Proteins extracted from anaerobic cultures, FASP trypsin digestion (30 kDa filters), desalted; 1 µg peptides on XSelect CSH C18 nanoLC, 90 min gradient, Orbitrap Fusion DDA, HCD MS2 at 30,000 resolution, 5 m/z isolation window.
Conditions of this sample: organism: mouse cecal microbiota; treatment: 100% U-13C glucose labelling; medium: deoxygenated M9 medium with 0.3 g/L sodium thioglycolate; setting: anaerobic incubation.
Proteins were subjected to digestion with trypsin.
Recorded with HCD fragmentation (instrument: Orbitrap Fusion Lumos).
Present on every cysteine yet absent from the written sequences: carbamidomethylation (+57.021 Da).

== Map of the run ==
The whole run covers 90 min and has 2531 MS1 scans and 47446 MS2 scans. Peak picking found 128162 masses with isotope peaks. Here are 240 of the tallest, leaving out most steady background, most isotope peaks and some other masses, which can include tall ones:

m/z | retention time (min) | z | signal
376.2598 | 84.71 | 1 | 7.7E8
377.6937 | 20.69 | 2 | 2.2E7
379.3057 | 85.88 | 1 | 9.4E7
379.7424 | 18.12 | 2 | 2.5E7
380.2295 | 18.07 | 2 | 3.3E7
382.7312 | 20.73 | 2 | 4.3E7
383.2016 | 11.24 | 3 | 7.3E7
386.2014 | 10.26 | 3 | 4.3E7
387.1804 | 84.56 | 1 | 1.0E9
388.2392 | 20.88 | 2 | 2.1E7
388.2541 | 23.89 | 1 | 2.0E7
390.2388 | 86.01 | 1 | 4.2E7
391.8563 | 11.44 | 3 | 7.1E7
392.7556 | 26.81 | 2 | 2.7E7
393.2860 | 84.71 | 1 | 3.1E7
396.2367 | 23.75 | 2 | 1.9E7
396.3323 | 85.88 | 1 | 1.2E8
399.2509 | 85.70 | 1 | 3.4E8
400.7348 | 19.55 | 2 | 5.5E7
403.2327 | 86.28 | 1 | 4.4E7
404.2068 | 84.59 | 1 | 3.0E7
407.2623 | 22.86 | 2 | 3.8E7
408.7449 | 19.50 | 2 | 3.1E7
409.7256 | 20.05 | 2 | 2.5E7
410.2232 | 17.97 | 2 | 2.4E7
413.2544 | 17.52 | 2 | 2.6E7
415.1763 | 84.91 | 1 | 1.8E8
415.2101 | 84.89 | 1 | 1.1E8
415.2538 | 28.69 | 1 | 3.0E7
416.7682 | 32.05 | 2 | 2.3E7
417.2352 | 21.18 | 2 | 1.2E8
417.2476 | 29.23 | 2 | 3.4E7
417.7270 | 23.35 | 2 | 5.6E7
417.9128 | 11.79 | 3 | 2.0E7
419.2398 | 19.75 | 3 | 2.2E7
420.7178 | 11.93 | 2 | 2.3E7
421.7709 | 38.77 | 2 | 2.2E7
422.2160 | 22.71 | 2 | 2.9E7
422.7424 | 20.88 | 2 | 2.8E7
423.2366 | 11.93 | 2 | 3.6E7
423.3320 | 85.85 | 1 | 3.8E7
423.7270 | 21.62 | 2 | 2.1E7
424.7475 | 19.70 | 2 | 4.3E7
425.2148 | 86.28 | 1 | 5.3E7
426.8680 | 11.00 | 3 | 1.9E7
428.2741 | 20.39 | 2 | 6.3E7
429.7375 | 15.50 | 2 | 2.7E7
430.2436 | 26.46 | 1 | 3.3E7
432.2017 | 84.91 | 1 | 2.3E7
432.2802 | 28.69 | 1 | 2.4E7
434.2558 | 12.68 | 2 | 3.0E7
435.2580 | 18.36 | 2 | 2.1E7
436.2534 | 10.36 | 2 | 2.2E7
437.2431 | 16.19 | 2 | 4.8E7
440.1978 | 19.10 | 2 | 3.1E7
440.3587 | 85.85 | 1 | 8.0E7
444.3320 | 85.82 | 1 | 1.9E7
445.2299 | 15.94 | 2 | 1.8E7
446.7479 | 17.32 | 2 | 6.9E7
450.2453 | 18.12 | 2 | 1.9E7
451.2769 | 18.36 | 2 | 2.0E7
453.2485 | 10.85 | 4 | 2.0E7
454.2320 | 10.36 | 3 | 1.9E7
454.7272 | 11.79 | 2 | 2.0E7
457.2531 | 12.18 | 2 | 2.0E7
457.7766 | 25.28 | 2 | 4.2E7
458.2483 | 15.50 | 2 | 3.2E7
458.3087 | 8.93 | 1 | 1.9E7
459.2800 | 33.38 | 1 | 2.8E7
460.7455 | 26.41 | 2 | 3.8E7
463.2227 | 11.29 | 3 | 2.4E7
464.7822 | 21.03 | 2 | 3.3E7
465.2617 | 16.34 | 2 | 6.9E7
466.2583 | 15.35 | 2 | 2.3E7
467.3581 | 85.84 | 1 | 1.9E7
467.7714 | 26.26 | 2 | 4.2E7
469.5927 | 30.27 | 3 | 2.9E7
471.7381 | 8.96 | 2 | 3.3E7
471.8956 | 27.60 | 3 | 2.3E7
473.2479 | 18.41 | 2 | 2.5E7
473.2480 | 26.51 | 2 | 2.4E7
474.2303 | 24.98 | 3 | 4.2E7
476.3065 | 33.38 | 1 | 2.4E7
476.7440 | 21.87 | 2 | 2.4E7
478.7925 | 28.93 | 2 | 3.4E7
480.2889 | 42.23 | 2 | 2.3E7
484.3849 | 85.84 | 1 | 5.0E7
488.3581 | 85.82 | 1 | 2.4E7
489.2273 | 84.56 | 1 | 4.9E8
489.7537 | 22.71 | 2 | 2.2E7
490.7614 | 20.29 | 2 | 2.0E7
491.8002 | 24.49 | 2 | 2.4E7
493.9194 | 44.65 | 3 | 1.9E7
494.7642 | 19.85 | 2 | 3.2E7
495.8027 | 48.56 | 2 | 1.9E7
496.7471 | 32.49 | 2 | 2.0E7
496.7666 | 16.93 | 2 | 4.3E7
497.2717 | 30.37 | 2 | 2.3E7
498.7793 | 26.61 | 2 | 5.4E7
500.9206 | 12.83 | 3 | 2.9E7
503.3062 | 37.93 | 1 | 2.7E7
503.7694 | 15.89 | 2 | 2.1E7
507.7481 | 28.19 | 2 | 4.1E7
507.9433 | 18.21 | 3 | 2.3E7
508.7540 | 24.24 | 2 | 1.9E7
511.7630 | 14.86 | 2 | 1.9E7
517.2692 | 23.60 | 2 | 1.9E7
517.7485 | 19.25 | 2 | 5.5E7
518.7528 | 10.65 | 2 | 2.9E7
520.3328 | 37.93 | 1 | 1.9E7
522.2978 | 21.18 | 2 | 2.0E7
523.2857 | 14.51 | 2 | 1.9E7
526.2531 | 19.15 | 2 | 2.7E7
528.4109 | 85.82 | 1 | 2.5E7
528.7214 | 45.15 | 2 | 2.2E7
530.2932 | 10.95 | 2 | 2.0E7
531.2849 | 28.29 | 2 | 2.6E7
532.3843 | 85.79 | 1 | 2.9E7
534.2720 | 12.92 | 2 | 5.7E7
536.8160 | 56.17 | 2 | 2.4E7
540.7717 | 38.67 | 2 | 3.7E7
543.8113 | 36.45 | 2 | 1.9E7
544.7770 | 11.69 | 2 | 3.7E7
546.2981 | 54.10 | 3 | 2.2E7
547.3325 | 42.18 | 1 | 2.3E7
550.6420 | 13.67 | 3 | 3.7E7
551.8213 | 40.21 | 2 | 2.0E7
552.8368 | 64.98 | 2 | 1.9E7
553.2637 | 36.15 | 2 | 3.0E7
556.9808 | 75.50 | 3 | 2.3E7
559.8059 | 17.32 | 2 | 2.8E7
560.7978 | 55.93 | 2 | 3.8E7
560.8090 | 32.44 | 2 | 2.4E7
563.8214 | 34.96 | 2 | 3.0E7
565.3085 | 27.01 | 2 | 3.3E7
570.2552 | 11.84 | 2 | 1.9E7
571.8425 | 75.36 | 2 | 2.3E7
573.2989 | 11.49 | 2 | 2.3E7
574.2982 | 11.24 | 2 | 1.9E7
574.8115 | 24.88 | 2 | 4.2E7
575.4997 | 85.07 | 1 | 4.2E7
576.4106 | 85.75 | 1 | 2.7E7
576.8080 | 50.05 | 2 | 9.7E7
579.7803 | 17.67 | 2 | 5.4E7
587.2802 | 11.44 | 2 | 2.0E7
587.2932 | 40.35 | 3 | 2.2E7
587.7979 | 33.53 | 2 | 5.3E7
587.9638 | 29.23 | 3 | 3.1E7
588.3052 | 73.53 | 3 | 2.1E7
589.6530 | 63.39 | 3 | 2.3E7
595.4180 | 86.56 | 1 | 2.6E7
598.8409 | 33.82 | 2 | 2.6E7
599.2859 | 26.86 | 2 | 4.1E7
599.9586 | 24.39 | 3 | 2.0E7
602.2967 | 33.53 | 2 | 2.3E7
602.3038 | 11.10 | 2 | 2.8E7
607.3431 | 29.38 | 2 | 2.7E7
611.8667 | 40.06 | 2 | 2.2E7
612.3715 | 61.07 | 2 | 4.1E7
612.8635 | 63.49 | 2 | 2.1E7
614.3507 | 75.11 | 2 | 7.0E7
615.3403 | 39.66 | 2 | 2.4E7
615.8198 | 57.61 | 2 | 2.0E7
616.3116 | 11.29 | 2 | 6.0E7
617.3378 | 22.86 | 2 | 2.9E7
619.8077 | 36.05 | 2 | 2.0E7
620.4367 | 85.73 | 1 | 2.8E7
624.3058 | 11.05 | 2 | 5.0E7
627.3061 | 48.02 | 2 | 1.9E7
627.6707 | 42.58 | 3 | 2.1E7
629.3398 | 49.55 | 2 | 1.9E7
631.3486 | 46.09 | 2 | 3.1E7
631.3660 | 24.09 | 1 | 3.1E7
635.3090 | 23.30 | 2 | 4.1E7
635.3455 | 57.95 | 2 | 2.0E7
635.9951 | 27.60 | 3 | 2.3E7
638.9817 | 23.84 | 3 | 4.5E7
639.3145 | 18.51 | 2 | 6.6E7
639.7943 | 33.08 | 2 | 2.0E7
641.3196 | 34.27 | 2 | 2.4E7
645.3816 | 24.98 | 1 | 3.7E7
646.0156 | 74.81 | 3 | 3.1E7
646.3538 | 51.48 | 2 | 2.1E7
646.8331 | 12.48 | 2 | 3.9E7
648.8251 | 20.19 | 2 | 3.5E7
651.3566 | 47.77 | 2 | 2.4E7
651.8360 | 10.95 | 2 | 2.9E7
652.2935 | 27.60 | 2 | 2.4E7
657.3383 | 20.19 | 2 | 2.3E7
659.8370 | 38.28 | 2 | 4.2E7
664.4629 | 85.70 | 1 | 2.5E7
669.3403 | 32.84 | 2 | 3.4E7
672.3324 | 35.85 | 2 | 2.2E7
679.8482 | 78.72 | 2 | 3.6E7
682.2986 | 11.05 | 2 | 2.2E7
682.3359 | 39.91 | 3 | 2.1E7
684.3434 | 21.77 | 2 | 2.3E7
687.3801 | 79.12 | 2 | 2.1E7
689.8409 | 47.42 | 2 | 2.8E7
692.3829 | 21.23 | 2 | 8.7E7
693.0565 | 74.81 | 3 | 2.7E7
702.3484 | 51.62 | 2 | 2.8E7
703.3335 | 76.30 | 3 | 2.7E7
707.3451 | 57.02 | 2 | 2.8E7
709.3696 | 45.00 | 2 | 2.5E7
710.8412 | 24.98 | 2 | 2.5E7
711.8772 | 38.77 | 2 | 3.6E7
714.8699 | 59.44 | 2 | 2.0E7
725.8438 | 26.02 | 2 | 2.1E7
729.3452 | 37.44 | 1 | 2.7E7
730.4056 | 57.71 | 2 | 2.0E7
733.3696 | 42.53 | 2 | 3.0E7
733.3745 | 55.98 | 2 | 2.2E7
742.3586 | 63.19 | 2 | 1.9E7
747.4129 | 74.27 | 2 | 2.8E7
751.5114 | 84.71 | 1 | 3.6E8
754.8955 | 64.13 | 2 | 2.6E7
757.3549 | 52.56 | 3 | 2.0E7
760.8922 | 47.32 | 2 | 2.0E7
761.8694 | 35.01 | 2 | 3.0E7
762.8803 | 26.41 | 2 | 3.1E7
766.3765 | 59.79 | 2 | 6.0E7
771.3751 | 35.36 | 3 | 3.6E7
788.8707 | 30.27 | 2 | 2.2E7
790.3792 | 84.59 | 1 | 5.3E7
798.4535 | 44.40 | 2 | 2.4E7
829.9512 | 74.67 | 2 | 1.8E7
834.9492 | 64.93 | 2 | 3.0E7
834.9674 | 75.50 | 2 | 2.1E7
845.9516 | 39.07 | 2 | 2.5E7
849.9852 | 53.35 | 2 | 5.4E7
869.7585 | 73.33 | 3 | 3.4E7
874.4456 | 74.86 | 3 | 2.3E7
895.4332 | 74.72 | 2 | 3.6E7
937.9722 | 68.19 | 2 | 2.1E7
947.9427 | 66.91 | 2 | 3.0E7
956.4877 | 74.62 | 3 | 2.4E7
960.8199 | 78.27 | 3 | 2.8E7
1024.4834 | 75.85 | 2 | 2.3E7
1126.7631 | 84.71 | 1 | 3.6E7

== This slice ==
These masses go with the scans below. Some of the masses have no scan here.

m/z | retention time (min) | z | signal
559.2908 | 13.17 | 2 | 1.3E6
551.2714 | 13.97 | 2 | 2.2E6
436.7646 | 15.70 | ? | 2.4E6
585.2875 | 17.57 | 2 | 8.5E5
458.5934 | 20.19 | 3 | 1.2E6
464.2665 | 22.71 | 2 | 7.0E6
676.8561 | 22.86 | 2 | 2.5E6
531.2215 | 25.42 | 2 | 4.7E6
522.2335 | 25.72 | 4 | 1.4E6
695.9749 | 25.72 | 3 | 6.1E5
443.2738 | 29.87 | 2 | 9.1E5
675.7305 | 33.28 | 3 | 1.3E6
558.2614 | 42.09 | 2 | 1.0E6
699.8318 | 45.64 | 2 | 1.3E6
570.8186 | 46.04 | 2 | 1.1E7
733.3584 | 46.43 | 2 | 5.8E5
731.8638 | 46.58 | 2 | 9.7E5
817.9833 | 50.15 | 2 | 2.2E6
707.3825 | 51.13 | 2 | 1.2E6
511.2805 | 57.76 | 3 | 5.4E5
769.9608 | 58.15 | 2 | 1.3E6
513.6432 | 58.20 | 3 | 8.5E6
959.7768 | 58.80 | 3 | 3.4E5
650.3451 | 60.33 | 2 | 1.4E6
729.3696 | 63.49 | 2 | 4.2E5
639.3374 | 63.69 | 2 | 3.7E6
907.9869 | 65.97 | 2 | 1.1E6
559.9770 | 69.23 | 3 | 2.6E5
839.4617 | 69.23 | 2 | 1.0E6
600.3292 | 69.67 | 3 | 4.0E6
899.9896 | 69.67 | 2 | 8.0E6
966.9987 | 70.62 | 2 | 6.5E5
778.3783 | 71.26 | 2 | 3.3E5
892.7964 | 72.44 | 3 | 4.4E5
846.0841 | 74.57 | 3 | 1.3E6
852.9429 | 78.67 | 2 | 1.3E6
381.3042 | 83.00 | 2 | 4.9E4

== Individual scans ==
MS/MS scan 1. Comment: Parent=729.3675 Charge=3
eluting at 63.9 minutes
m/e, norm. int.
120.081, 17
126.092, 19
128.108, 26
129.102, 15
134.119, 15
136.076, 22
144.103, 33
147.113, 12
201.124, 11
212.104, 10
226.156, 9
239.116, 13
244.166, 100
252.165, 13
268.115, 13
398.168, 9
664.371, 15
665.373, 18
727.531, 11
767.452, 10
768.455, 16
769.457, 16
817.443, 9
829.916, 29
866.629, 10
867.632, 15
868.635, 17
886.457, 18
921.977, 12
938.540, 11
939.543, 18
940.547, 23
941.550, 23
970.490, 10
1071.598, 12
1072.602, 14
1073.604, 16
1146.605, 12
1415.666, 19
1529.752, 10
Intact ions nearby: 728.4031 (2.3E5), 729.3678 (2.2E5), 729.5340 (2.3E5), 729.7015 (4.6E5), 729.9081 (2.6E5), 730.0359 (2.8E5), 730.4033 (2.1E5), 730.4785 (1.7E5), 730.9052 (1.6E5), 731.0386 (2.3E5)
Peak annotations: 147.11 y1, 244.17 y2, 829.92 y13 2+, 886.46 y14 2+, 921.98 y15 2+, 129.10 y1-H2O, 226.16 y2-H2O, 970.49 y16-NH3 2+, 212.10 b3-H2O, 398.17 b5-NH3, 120.08 Imm-F, 136.08 Imm-Y
Match: GTANAIYQNISFIDRYDPK (probable)

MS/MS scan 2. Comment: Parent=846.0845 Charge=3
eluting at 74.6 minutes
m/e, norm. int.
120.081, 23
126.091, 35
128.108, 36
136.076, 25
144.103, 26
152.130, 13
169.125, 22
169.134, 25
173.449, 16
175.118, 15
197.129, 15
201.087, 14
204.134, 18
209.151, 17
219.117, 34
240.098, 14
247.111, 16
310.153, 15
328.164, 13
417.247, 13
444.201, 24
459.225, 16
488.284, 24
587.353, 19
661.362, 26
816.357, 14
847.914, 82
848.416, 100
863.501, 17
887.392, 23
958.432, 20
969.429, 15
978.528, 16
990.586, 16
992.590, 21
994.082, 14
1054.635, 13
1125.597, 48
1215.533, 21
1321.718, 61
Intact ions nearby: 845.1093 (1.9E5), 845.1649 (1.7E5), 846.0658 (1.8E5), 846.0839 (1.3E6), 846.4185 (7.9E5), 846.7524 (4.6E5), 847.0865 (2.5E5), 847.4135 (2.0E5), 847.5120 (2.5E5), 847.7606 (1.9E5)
Peak annotations: 204.13 y2, 417.25 y4, 488.28 y5, 587.35 y6, 863.50 y8, 978.53 y9, 1125.60 y10, 1321.72 y12, 661.36 y12 2+, 887.39 b8, 958.43 b9, 1215.53 b11, 459.23 int(PVFD), 120.08 Imm-F, 136.08 Imm-Y
Match: MVPQESQSAEQPVFDYLVANVGK (confident)

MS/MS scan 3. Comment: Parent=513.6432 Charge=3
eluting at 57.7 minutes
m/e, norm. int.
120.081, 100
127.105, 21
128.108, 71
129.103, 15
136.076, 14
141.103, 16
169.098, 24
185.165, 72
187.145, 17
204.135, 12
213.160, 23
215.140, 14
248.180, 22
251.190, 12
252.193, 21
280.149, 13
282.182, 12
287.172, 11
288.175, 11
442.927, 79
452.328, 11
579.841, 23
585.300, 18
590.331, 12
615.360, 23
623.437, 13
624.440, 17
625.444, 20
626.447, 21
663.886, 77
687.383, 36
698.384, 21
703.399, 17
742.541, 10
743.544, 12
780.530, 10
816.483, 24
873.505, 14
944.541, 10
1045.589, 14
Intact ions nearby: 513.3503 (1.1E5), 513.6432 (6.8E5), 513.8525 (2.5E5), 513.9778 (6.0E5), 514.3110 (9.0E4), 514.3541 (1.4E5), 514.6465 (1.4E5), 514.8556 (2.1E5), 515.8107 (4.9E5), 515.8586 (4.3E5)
Peak annotations: 204.14 y2, 873.51 y8, 944.54 y9, 1045.59 y10, 579.84 y11 2+, 615.36 y12 2+, 663.89 y13 2+, 442.93 y13 3+, 213.16 b2, 129.10 y1-H2O, 185.17 a2, 282.18 int(PAL)
Match: IVPALTAALKDELGK (confident)

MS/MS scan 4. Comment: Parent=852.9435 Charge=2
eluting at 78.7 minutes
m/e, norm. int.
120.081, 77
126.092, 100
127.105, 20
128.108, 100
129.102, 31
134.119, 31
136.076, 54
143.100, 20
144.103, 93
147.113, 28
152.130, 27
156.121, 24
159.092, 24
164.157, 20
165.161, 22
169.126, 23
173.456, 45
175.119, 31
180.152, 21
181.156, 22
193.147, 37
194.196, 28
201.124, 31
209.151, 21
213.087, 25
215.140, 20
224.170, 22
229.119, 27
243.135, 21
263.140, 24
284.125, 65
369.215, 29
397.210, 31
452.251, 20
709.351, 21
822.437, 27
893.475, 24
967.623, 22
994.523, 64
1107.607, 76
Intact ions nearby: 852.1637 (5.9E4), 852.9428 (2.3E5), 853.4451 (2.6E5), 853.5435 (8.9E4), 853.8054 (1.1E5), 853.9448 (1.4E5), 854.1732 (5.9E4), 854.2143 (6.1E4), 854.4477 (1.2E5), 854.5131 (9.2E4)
Peak annotations: 147.11 y1, 452.25 y4, 709.35 y6, 822.44 y7, 893.48 y8, 994.52 y9, 1107.61 y10, 129.10 y1-H2O, 284.13 int(PDA), 397.21 int(PDAI), 120.08 Imm-F
Match: NSPDAILTAIEQFTGK (probable)

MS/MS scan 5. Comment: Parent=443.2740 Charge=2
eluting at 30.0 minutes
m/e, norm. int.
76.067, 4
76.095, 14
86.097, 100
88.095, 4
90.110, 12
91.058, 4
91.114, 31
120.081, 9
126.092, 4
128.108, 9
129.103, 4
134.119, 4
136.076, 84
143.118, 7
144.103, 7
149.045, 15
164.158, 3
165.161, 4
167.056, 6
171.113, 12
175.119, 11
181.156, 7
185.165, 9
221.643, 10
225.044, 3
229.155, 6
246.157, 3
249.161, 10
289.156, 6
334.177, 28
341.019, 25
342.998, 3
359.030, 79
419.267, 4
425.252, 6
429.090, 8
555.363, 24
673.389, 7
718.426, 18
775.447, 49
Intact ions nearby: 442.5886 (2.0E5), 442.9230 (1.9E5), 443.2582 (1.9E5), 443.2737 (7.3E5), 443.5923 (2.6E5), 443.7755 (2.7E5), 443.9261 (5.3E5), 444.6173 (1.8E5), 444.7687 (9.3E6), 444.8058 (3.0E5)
Peak annotations: 673.39 y6, 129.10 y1-H2O, 185.17 a2, 86.10 Imm-L/I
Match: VLGLELNK (possible) / IVLEGLGGK (unlikely)
More than one sequence is compatible with the scan.

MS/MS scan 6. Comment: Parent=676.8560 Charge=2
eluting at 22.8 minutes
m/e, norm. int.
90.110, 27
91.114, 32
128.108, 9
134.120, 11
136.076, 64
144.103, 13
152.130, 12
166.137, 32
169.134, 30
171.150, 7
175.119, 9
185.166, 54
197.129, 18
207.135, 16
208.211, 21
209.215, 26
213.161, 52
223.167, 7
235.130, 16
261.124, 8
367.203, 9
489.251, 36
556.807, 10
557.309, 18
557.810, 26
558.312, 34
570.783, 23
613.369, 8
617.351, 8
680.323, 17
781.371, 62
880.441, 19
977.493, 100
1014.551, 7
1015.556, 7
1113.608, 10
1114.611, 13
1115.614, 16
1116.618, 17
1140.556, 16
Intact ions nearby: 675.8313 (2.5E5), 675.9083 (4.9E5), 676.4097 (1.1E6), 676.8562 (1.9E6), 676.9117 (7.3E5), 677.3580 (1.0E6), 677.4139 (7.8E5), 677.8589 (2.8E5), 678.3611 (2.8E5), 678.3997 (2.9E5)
Peak annotations: 175.12 y1, 680.32 y6, 781.37 y7, 880.44 y8, 977.49 y9, 489.25 y9 2+, 1140.56 y10, 570.78 y10 2+, 213.16 b2, 185.17 a2, 169.13 int(PV-CO), 197.13 int(PV), 261.12 int(YP), 136.08 Imm-Y
Match: VLYPVTSSETTR (confident)

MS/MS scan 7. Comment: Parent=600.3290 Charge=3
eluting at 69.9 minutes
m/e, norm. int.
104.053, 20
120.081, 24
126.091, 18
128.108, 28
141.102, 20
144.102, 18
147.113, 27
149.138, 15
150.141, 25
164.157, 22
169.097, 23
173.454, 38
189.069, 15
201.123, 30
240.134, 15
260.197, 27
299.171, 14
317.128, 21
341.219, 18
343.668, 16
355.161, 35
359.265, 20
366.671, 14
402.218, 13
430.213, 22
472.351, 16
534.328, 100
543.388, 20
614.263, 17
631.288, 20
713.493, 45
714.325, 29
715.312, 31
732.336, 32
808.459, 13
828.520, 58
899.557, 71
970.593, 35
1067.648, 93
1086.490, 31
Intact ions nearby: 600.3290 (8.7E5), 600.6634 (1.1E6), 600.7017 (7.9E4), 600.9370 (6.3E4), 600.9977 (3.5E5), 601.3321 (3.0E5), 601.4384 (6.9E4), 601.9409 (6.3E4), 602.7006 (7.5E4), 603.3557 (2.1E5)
Peak annotations: 147.11 y1, 260.20 y2, 359.27 y3, 472.35 y4, 543.39 y5, 713.49 y7, 828.52 y8, 899.56 y9, 970.59 y10, 1067.65 y11, 534.33 y11 2+, 189.07 b2, 317.13 b4, 430.21 b5, 631.29 b7, 732.34 b8, 1086.49 b12, 614.26 b7-NH3, 714.33 b8-H2O, 715.31 b8-NH3, 402.22 a5, 141.10 int(PA-CO), 169.10 int(PA), 201.12 int(LS), 240.13 int(PAA), 299.17 int(GGAL), 341.22 int(GAIV), 355.16 int(PAAD), 104.05 Imm-M
Match: MGGALSNTPAADLGAIVIK (confident)

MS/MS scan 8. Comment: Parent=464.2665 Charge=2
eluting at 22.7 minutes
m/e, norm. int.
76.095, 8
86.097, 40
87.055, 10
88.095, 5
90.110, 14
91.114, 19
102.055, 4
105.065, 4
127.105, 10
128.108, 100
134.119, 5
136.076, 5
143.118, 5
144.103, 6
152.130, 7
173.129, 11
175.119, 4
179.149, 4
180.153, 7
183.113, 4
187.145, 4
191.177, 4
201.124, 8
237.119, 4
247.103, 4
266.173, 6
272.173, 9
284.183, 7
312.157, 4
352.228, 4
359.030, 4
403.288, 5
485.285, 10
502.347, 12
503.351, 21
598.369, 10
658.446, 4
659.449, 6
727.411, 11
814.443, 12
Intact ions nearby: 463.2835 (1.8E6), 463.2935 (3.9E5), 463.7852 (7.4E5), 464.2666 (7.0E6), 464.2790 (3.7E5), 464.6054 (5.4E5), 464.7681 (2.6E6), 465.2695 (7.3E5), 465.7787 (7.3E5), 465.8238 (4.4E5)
Peak annotations: 175.12 y1, 272.17 y2, 485.29 y4, 598.37 y5, 727.41 y6, 814.44 y7, 201.12 b2, 183.11 b2-H2O, 312.16 b3-H2O, 173.13 a2, 86.10 Imm-L/I, 87.06 Imm-N, 102.06 Imm-E
Match: LSELNVPR (confident)

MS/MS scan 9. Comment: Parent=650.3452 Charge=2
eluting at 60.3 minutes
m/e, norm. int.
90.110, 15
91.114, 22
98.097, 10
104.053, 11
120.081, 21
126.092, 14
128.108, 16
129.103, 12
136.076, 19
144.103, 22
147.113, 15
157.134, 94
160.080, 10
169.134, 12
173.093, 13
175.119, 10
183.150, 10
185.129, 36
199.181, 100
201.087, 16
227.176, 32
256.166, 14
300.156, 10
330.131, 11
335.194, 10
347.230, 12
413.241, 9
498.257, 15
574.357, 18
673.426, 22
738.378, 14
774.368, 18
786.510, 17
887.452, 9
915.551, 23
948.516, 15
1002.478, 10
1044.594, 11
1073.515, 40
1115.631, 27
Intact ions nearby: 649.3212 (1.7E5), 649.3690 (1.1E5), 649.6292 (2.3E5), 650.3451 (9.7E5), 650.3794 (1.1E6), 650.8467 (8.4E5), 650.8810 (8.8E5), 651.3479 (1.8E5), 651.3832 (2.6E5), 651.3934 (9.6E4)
Peak annotations: 147.11 y1, 335.19 y3, 498.26 y4, 774.37 y6, 887.45 y7, 1002.48 y8, 1073.52 y9, 227.18 b2, 413.24 b4, 129.10 y1-H2O, 199.18 a2, 300.16 int(IAD), 120.08 Imm-F, 136.08 Imm-Y
Match: IIADIFEYTSK (confident)

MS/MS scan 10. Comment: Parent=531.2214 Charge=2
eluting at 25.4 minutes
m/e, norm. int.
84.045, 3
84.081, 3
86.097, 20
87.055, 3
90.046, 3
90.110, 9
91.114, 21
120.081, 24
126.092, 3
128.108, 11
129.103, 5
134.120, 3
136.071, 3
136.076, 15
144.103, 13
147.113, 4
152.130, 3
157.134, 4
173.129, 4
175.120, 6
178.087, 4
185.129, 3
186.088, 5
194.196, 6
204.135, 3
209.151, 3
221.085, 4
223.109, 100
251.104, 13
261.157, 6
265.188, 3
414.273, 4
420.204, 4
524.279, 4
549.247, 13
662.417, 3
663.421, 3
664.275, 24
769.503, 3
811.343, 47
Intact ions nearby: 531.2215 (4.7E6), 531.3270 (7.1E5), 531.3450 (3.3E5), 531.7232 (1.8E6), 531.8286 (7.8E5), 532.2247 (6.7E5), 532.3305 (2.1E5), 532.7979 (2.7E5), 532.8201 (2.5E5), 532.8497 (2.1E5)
Peak annotations: 175.12 y1, 420.20 y3, 549.25 y4, 664.28 y5, 811.34 y6, 251.10 b2, 223.11 a2, 84.05 Imm-E-H2O, 87.06 Imm-N, 120.08 Imm-F, 136.08 Imm-Y
Match: SYFDENMR (confident)

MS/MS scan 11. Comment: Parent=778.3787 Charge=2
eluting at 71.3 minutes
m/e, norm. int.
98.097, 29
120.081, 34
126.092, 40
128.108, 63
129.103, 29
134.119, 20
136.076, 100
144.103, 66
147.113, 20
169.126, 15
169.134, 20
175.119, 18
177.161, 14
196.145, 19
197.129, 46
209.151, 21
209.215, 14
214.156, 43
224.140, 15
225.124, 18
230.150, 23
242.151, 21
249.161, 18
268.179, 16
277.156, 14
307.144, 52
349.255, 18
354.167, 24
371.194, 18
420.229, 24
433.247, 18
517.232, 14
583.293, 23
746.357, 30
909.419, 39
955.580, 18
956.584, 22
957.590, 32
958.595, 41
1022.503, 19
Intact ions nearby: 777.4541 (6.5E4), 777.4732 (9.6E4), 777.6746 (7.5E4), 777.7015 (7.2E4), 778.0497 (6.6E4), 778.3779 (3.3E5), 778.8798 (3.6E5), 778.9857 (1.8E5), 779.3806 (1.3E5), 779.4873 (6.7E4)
Peak annotations: 147.11 y1, 307.14 y2, 420.23 y3, 583.29 y4, 746.36 y5, 909.42 y6, 1022.50 y7, 242.15 b2, 371.19 b3, 129.10 y1-H2O, 224.14 b2-H2O, 225.12 b2-NH3, 354.17 b3-NH3, 517.23 b4-NH3, 214.16 a2, 249.16 int(YL-CO), 277.16 int(YL), 136.08 Imm-Y
Match: QLEYLYYYLCK (confident)

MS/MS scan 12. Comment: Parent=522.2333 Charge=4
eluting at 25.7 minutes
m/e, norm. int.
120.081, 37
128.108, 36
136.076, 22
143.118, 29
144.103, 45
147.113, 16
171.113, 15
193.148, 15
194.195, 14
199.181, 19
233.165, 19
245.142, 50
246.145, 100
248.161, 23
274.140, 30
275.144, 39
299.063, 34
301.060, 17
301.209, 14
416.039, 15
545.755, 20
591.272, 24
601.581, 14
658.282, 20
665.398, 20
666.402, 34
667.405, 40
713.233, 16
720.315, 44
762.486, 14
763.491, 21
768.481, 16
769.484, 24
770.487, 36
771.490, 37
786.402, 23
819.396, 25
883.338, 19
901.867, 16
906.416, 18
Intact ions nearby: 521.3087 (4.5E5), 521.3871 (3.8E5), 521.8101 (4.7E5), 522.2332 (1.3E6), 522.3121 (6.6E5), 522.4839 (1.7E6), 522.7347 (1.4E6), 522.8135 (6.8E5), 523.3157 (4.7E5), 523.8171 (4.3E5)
Peak annotations: 147.11 y1, 591.27 y4, 720.32 y5, 906.42 y7, 545.76 y9 2+, 601.58 y16 3+, 658.28 y18 3+, 171.11 b2, 143.12 a2, 274.14 int(SSV), 120.08 Imm-F
Match: IGICGEHGGDPSSVEFCHK (confident)

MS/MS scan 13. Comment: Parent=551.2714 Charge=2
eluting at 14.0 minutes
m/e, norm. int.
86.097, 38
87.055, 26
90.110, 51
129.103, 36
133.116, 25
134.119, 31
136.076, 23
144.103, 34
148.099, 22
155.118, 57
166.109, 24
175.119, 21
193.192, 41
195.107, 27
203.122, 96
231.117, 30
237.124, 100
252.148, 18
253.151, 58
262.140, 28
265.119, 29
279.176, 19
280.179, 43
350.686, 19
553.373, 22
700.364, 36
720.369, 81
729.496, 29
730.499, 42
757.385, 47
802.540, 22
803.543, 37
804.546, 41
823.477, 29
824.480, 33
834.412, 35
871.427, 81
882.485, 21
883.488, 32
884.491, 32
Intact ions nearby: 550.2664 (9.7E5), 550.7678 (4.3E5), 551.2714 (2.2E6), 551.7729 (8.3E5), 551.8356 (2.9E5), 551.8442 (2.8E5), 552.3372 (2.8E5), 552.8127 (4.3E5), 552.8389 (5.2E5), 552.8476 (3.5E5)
Peak annotations: 175.12 y1, 700.36 y6, 350.69 y6 2+, 757.39 y7, 871.43 y8, 231.12 b2, 203.12 a2, 87.06 Imm-N
Match: VMNGPEAEVR (probable)

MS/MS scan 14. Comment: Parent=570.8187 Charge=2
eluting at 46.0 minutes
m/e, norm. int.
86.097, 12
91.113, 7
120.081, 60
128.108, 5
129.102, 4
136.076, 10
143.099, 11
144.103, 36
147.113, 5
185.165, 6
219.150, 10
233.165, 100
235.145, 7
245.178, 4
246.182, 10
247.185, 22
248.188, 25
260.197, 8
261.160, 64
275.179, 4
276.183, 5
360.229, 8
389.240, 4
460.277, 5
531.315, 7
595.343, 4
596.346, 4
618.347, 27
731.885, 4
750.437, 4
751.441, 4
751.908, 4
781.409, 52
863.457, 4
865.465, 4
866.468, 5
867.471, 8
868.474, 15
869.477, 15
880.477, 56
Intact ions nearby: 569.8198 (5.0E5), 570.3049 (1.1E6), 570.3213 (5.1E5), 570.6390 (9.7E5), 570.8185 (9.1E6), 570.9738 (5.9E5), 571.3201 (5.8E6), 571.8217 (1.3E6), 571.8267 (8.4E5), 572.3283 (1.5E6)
Peak annotations: 147.11 y1, 260.20 y2, 389.24 y3, 460.28 y4, 531.32 y5, 618.35 y6, 781.41 y7, 880.48 y8, 261.16 b2, 360.23 b3, 129.10 y1-H2O, 863.46 y8-NH3, 233.17 a2, 86.10 Imm-L/I, 120.08 Imm-F, 136.08 Imm-Y
Match: FLVYSAAELK (confident)

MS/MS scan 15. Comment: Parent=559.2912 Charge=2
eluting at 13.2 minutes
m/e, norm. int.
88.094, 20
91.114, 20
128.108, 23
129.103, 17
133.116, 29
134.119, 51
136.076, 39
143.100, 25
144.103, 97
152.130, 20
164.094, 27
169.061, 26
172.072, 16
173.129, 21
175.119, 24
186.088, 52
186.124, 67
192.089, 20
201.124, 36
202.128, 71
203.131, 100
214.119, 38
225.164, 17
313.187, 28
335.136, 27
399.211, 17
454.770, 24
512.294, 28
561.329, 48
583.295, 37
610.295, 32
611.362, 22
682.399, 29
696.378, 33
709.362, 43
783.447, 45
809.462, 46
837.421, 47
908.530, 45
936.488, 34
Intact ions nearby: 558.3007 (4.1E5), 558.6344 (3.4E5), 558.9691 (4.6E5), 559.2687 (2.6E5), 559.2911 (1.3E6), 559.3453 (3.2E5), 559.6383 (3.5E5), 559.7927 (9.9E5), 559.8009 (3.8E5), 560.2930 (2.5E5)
Peak annotations: 175.12 y1, 399.21 y3, 512.29 y4, 611.36 y5, 682.40 y6, 783.45 y7, 172.07 b2, 335.14 b3, 136.08 Imm-Y
Match: NGYTAVISHR (confident)

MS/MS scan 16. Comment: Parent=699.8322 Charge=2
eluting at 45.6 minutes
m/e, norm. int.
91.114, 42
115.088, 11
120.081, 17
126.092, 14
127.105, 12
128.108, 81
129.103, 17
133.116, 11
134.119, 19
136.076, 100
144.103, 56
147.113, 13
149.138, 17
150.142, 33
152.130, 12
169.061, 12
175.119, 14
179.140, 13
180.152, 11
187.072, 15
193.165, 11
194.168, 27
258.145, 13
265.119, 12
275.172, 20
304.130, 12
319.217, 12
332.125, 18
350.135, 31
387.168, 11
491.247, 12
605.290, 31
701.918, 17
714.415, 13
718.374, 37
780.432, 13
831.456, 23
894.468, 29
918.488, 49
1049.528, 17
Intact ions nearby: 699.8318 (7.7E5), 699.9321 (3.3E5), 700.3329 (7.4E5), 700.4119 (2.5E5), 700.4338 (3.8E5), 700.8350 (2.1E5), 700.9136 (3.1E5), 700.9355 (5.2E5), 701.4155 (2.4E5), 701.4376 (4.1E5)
Peak annotations: 147.11 y1, 275.17 y2, 491.25 y4, 605.29 y5, 718.37 y6, 831.46 y7, 918.49 y8, 1049.53 y9, 187.07 b2, 350.14 b3, 129.10 y1-H2O, 258.15 y2-NH3, 169.06 b2-H2O, 332.13 b3-H2O, 136.08 Imm-Y
Match: EGYMSLLNTDQK (confident)

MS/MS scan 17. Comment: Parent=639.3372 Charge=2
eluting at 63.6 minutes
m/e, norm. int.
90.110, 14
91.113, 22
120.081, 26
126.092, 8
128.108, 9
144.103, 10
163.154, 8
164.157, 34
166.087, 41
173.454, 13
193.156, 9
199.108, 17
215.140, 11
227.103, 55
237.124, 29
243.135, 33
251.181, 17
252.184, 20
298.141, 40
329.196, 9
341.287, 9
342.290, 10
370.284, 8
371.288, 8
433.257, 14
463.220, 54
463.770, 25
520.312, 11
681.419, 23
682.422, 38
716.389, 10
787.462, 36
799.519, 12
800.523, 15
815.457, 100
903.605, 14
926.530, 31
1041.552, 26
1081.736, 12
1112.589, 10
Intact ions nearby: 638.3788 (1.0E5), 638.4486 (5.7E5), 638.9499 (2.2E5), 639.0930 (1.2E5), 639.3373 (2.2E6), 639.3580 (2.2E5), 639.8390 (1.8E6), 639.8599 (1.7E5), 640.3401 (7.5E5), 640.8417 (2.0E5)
Peak annotations: 166.09 y1, 237.12 y2, 463.22 y4, 433.26 b3, 716.39 b5, 815.46 b6, 1041.55 b8, 1112.59 b9, 787.46 a6, 298.14 int(PEA), 120.08 Imm-F
Match: LYRPWVPEAF (confident)

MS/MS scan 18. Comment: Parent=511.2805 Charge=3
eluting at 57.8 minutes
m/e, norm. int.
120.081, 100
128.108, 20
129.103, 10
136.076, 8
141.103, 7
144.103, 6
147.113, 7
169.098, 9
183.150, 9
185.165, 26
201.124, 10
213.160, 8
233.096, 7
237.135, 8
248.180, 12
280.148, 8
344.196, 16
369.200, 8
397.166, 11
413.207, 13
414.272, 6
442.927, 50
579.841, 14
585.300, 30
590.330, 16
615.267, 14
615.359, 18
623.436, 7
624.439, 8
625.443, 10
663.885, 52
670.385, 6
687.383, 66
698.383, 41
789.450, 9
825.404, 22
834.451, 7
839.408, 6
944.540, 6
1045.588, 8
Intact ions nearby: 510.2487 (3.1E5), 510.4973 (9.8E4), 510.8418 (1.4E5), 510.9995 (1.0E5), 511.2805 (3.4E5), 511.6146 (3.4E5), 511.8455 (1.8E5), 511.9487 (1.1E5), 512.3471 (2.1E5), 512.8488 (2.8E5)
Peak annotations: 147.11 y1, 590.33 y5, 687.38 y6, 344.20 y6 2+, 834.45 y7, 585.30 b6, 698.38 b7, 129.10 y1-H2O, 670.39 a7, 120.08 Imm-F
Match: KN[Deamidated]GGLNIFPPFAQK (likely) / KNGGLN[Deamidated]IFPPFAQK (unlikely)
Same sequence; the site is what is uncertain.

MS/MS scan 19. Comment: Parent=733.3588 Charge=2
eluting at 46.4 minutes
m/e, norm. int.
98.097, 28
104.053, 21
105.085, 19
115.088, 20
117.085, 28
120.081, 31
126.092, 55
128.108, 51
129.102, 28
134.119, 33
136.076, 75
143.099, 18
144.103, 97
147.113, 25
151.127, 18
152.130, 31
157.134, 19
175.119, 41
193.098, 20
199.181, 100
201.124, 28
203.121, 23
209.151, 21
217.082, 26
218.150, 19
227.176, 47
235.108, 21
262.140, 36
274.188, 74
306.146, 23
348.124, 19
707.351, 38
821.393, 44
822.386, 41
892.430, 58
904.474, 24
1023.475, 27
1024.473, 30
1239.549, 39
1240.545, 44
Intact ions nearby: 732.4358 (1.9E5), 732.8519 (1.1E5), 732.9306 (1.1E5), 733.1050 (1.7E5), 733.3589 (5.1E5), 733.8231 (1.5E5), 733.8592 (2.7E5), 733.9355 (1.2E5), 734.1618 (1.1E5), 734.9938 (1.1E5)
Peak annotations: 175.12 y1, 274.19 y2, 707.35 y6, 821.39 y7, 892.43 y8, 1023.48 y9, 1239.55 y11, 227.18 b2, 199.18 a2, 348.12 int(SEM), 104.05 Imm-M, 120.08 Imm-F, 1024.47 y9 isotope, 1240.55 y11 isotope
Match: LLSEMANGNFDVR (confident)

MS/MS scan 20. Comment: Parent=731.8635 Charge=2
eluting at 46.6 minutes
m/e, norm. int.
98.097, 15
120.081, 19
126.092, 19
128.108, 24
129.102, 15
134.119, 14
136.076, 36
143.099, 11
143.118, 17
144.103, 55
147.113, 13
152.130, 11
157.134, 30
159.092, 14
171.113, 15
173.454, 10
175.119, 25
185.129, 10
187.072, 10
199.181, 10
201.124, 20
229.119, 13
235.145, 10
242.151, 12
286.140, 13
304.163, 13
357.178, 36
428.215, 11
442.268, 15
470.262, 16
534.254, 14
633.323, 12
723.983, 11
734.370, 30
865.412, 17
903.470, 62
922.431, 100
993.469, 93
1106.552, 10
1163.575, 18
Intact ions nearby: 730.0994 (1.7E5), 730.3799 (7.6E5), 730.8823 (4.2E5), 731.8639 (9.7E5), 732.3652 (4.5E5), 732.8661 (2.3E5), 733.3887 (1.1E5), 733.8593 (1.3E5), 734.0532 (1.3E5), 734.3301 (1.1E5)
Peak annotations: 175.12 y1, 304.16 y2, 534.25 y4, 633.32 y5, 734.37 y6, 865.41 y7, 922.43 y8, 993.47 y9, 1106.55 y10, 1163.58 y11, 187.07 b2, 357.18 b4, 470.26 b5, 442.27 a5, 143.12 int(IG-CO), 157.13 int(LA-CO), 171.11 int(IG), 185.13 int(LA), 201.12 int(TV), 229.12 int(DI), 242.15 int(GLA), 286.14 int(DIG)
Match: ADIGLAGMTVTEER (confident)

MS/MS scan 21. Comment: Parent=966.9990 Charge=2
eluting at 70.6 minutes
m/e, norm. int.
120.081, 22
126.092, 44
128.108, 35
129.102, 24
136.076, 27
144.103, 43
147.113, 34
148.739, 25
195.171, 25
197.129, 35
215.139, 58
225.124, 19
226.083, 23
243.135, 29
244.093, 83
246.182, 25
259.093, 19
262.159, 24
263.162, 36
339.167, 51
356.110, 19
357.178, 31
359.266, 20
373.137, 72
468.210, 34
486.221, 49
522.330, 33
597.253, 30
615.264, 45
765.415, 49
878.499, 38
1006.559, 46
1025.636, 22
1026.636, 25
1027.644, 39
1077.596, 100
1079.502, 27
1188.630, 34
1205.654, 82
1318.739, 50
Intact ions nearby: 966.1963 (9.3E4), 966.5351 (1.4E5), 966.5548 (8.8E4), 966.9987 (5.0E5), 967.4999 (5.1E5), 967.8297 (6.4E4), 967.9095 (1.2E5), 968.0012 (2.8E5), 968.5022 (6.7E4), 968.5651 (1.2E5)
Peak annotations: no assignments
Match: unknown

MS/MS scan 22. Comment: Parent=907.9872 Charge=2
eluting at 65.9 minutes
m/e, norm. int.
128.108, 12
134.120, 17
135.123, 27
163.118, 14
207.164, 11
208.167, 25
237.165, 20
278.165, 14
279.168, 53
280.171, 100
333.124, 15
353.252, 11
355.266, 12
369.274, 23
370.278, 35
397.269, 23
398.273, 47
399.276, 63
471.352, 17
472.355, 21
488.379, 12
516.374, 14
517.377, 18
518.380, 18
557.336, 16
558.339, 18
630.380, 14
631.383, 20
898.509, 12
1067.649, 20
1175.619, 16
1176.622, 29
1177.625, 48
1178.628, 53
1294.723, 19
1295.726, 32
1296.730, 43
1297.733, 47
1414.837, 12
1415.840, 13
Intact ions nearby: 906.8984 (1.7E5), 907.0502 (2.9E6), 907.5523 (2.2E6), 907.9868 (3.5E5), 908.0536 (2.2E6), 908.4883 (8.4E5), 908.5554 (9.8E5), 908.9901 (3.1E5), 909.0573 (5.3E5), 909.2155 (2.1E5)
Against scan 7, this peptide measures about 15.99 Da heavier. The peaks in common include scan 7's y4 and y11. Shifted by that mass: scan 7's b4 to 333.12.
Peak annotations: 472.36 y4, 1067.65 y11, 333.12 b4
Match: M[Oxidation]GGALSNTPAADLGAIVIK (possible)

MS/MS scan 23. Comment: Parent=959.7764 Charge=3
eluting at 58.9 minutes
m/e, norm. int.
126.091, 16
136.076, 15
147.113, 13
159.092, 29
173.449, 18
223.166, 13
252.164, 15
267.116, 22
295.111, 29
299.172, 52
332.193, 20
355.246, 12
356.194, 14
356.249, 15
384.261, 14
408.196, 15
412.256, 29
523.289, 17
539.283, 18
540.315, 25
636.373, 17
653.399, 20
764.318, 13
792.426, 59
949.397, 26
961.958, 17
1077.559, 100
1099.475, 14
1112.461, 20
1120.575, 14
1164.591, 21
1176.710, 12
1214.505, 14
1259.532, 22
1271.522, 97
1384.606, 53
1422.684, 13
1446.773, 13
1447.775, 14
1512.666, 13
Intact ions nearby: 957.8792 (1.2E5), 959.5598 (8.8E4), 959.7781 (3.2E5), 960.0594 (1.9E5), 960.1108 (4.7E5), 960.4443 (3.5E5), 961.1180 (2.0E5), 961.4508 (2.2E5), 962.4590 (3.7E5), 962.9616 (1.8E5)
Peak annotations: 147.11 y1, 332.19 y3, 792.43 y7, 1077.56 y10, 539.28 y10 2+, 1164.59 y11, 1422.68 y14, 295.11 b2, 408.20 b3, 1512.67 b14, 267.12 a2, 299.17 int(IAN), 136.08 Imm-Y, 159.09 Imm-W
Match: MYIANATGCSSIWGNSSPSTPYTVNAK (probable)

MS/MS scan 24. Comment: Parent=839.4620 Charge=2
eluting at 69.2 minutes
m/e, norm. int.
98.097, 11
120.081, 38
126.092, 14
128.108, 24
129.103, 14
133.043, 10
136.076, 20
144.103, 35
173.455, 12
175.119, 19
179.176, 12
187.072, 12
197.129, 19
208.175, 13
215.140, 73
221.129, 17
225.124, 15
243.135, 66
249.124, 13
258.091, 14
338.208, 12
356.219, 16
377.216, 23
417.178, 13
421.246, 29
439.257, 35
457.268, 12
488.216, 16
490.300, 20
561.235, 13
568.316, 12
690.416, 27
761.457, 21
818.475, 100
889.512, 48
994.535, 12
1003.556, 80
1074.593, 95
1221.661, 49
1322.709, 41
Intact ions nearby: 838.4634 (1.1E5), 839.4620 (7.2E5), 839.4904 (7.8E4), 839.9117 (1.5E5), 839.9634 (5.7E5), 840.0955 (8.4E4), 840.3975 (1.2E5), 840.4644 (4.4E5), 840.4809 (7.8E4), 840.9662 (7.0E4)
Peak annotations: 175.12 y1, 377.22 y3, 490.30 y4, 690.42 y6, 761.46 y7, 818.48 y8, 889.51 y9, 1003.56 y10, 1074.59 y11, 1221.66 y12, 1322.71 y13, 243.14 b2, 356.22 b3, 457.27 b4, 225.12 b2-H2O, 338.21 b3-H2O, 439.26 b4-H2O, 215.14 a2, 221.13 int(TF-CO), 249.12 int(TF), 120.08 Imm-F
Match: ELLTFANAGASIITTR (confident)

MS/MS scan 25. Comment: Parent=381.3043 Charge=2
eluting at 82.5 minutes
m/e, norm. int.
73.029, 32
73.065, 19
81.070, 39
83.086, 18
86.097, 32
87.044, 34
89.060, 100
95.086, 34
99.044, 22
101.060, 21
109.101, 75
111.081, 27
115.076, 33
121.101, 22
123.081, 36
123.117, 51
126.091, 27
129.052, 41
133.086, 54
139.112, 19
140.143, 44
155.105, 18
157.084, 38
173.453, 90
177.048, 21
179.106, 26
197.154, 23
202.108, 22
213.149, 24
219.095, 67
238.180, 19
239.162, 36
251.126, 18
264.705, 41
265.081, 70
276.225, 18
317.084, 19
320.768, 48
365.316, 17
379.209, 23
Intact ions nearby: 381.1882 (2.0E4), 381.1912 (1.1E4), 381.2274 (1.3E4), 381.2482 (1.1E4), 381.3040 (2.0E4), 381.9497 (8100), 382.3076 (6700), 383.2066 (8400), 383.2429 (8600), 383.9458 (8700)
Peak annotations: no assignments
Match: unknown

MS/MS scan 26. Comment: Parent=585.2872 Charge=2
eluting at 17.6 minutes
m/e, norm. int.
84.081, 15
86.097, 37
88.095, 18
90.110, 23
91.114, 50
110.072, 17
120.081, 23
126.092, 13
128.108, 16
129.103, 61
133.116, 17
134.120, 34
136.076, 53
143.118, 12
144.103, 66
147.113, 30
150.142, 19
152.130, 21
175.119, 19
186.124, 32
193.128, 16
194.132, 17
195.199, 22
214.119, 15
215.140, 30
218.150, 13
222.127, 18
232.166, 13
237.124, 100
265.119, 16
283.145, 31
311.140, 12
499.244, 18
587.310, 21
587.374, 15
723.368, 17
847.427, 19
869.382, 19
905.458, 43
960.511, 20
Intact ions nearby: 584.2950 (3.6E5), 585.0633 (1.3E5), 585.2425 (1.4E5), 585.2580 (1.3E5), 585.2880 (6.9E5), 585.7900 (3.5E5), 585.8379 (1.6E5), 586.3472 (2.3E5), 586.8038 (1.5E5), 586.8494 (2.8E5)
Peak annotations: 147.11 y1, 905.46 y8, 265.12 b2, 129.10 y1-H2O, 237.12 a2, 84.08 Imm-K-NH3, 86.10 Imm-L/I, 136.08 Imm-Y
Match: TYDESLNTVK (possible)

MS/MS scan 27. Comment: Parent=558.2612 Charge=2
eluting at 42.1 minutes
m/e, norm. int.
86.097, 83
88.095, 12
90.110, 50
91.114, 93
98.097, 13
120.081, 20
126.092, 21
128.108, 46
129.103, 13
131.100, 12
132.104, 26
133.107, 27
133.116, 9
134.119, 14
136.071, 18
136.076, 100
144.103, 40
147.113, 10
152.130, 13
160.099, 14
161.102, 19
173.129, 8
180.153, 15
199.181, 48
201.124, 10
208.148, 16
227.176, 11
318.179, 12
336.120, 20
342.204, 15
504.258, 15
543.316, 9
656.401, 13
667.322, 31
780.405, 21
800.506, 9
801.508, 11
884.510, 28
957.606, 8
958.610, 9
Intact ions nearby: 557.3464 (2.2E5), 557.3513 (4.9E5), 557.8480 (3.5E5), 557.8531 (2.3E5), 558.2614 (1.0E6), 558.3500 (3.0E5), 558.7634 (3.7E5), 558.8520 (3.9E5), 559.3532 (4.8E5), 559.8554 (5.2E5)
Peak annotations: 147.11 y1, 318.18 y3, 504.26 y4, 667.32 y5, 780.41 y6, 336.12 b3, 129.10 y1-H2O, 86.10 Imm-L/I, 136.08 Imm-Y
Match: DGYLYWNGK (confident)

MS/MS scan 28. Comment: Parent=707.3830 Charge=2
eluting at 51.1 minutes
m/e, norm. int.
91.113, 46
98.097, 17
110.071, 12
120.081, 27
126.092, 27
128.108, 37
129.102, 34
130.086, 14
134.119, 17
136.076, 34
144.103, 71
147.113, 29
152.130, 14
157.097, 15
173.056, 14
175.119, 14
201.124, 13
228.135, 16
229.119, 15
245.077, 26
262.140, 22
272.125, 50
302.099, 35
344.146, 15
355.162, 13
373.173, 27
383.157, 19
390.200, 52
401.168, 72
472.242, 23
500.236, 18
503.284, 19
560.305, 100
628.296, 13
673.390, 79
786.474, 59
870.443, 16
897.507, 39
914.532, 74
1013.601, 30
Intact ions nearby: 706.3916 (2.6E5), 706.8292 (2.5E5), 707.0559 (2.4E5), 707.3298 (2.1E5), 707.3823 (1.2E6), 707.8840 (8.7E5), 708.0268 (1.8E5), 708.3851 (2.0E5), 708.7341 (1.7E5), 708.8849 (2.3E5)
Peak annotations: 147.11 y1, 262.14 y2, 390.20 y4, 503.28 y5, 560.31 y6, 673.39 y7, 786.47 y8, 914.53 y9, 1013.60 y10, 157.10 b2, 272.13 b3, 401.17 b4, 500.24 b5, 628.30 b6, 130.09 y1-NH3, 373.17 y4-NH3, 897.51 y9-NH3, 383.16 b4-H2O, 129.10 a2, 472.24 a5, 173.06 int(GD), 201.12 int(EV-CO), 228.14 int(VQ), 229.12 int(EV), 245.08 int(DE), 302.10 int(GDE), 344.15 int(DEV)
Match: VGDEVQILGLGADK (confident)

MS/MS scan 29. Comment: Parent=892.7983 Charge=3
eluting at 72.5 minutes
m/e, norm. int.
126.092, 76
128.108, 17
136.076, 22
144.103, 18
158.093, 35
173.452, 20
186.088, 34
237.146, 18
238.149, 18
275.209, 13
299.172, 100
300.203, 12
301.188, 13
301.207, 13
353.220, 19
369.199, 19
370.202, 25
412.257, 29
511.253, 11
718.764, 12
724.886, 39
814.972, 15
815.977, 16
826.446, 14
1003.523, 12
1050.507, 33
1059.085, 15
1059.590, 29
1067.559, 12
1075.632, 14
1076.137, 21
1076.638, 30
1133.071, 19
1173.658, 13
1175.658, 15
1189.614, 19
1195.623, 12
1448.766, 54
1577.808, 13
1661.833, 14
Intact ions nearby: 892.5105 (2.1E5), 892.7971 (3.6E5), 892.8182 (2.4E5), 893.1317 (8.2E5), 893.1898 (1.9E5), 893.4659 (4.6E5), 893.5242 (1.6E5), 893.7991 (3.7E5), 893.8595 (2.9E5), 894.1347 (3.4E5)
Peak annotations: 275.21 y2, 1195.62 y10, 1448.77 y13, 724.89 y13 2+, 1577.81 y14, 1003.52 y18 2+, 1067.56 y19 2+, 1133.07 y20 2+, 1189.61 y21 2+, 186.09 b2, 299.17 b3, 412.26 b4, 158.09 a2, 136.08 Imm-Y
Match: NAILMQDTVIEPGVDAEYIITDKK (probable)

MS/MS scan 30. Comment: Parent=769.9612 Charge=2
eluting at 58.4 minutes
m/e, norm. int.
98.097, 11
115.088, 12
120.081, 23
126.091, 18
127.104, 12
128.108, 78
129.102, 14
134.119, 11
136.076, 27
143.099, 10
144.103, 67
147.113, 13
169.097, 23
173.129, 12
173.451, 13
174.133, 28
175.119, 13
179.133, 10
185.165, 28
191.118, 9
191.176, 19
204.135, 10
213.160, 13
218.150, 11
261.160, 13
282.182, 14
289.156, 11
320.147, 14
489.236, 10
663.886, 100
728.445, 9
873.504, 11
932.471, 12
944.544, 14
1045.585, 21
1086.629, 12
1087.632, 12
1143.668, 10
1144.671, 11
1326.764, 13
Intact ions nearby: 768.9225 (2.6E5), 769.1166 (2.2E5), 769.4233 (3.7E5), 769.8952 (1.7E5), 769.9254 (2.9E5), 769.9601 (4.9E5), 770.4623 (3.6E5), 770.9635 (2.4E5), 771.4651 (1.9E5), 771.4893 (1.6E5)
Same neutral mass as scan 3, at another charge. Shared peaks include that scan's b2, y2, y8, y9, y10 and y13 2+.
Peak annotations: 147.11 y1, 204.14 y2, 873.50 y8, 944.54 y9, 1045.59 y10, 1326.76 y13, 663.89 y13 2+, 213.16 b2, 129.10 y1-H2O, 185.17 a2, 282.18 int(PAL)
Match: IVPALTAALKDELGK (probable)

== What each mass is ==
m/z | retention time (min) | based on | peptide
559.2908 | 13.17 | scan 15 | NGYTAVISHR
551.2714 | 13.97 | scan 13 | VMNGPEAEVR
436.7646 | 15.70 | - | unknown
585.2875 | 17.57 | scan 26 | TYDESLNTVK (uncertain)
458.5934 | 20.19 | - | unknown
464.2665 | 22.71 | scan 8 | LSELNVPR
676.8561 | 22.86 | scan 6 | VLYPVTSSETTR
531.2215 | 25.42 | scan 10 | SYFDENMR
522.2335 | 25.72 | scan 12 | IGICGEHGGDPSSVEFCHK
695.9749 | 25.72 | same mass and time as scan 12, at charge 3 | IGICGEHGGDPSSVEFCHK
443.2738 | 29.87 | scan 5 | VLGLELNK (only a guess)
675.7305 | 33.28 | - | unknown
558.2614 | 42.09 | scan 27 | DGYLYWNGK
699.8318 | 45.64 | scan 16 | EGYMSLLNTDQK
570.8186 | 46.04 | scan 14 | FLVYSAAELK
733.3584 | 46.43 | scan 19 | LLSEMANGNFDVR
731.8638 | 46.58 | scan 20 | ADIGLAGMTVTEER
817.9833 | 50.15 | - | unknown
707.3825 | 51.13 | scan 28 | VGDEVQILGLGADK
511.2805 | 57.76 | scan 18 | KN[Deamidated]GGLNIFPPFAQK (site uncertain)
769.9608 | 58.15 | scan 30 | IVPALTAALKDELGK
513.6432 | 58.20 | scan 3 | IVPALTAALKDELGK
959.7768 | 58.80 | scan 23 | MYIANATGCSSIWGNSSPSTPYTVNAK
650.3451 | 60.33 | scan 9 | IIADIFEYTSK
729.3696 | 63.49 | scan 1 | GTANAIYQNISFIDRYDPK
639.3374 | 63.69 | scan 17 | LYRPWVPEAF
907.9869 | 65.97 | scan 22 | M[Oxidation]GGALSNTPAADLGAIVIK (uncertain)
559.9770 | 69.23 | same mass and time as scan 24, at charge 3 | ELLTFANAGASIITTR
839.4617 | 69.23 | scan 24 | ELLTFANAGASIITTR
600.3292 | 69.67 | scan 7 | MGGALSNTPAADLGAIVIK
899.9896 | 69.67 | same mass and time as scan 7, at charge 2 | MGGALSNTPAADLGAIVIK
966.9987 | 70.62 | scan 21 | unknown
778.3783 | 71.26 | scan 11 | QLEYLYYYLCK
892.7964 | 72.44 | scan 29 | NAILMQDTVIEPGVDAEYIITDKK
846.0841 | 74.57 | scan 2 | MVPQESQSAEQPVFDYLVANVGK
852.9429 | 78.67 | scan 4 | NSPDAILTAIEQFTGK
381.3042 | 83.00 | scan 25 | unknown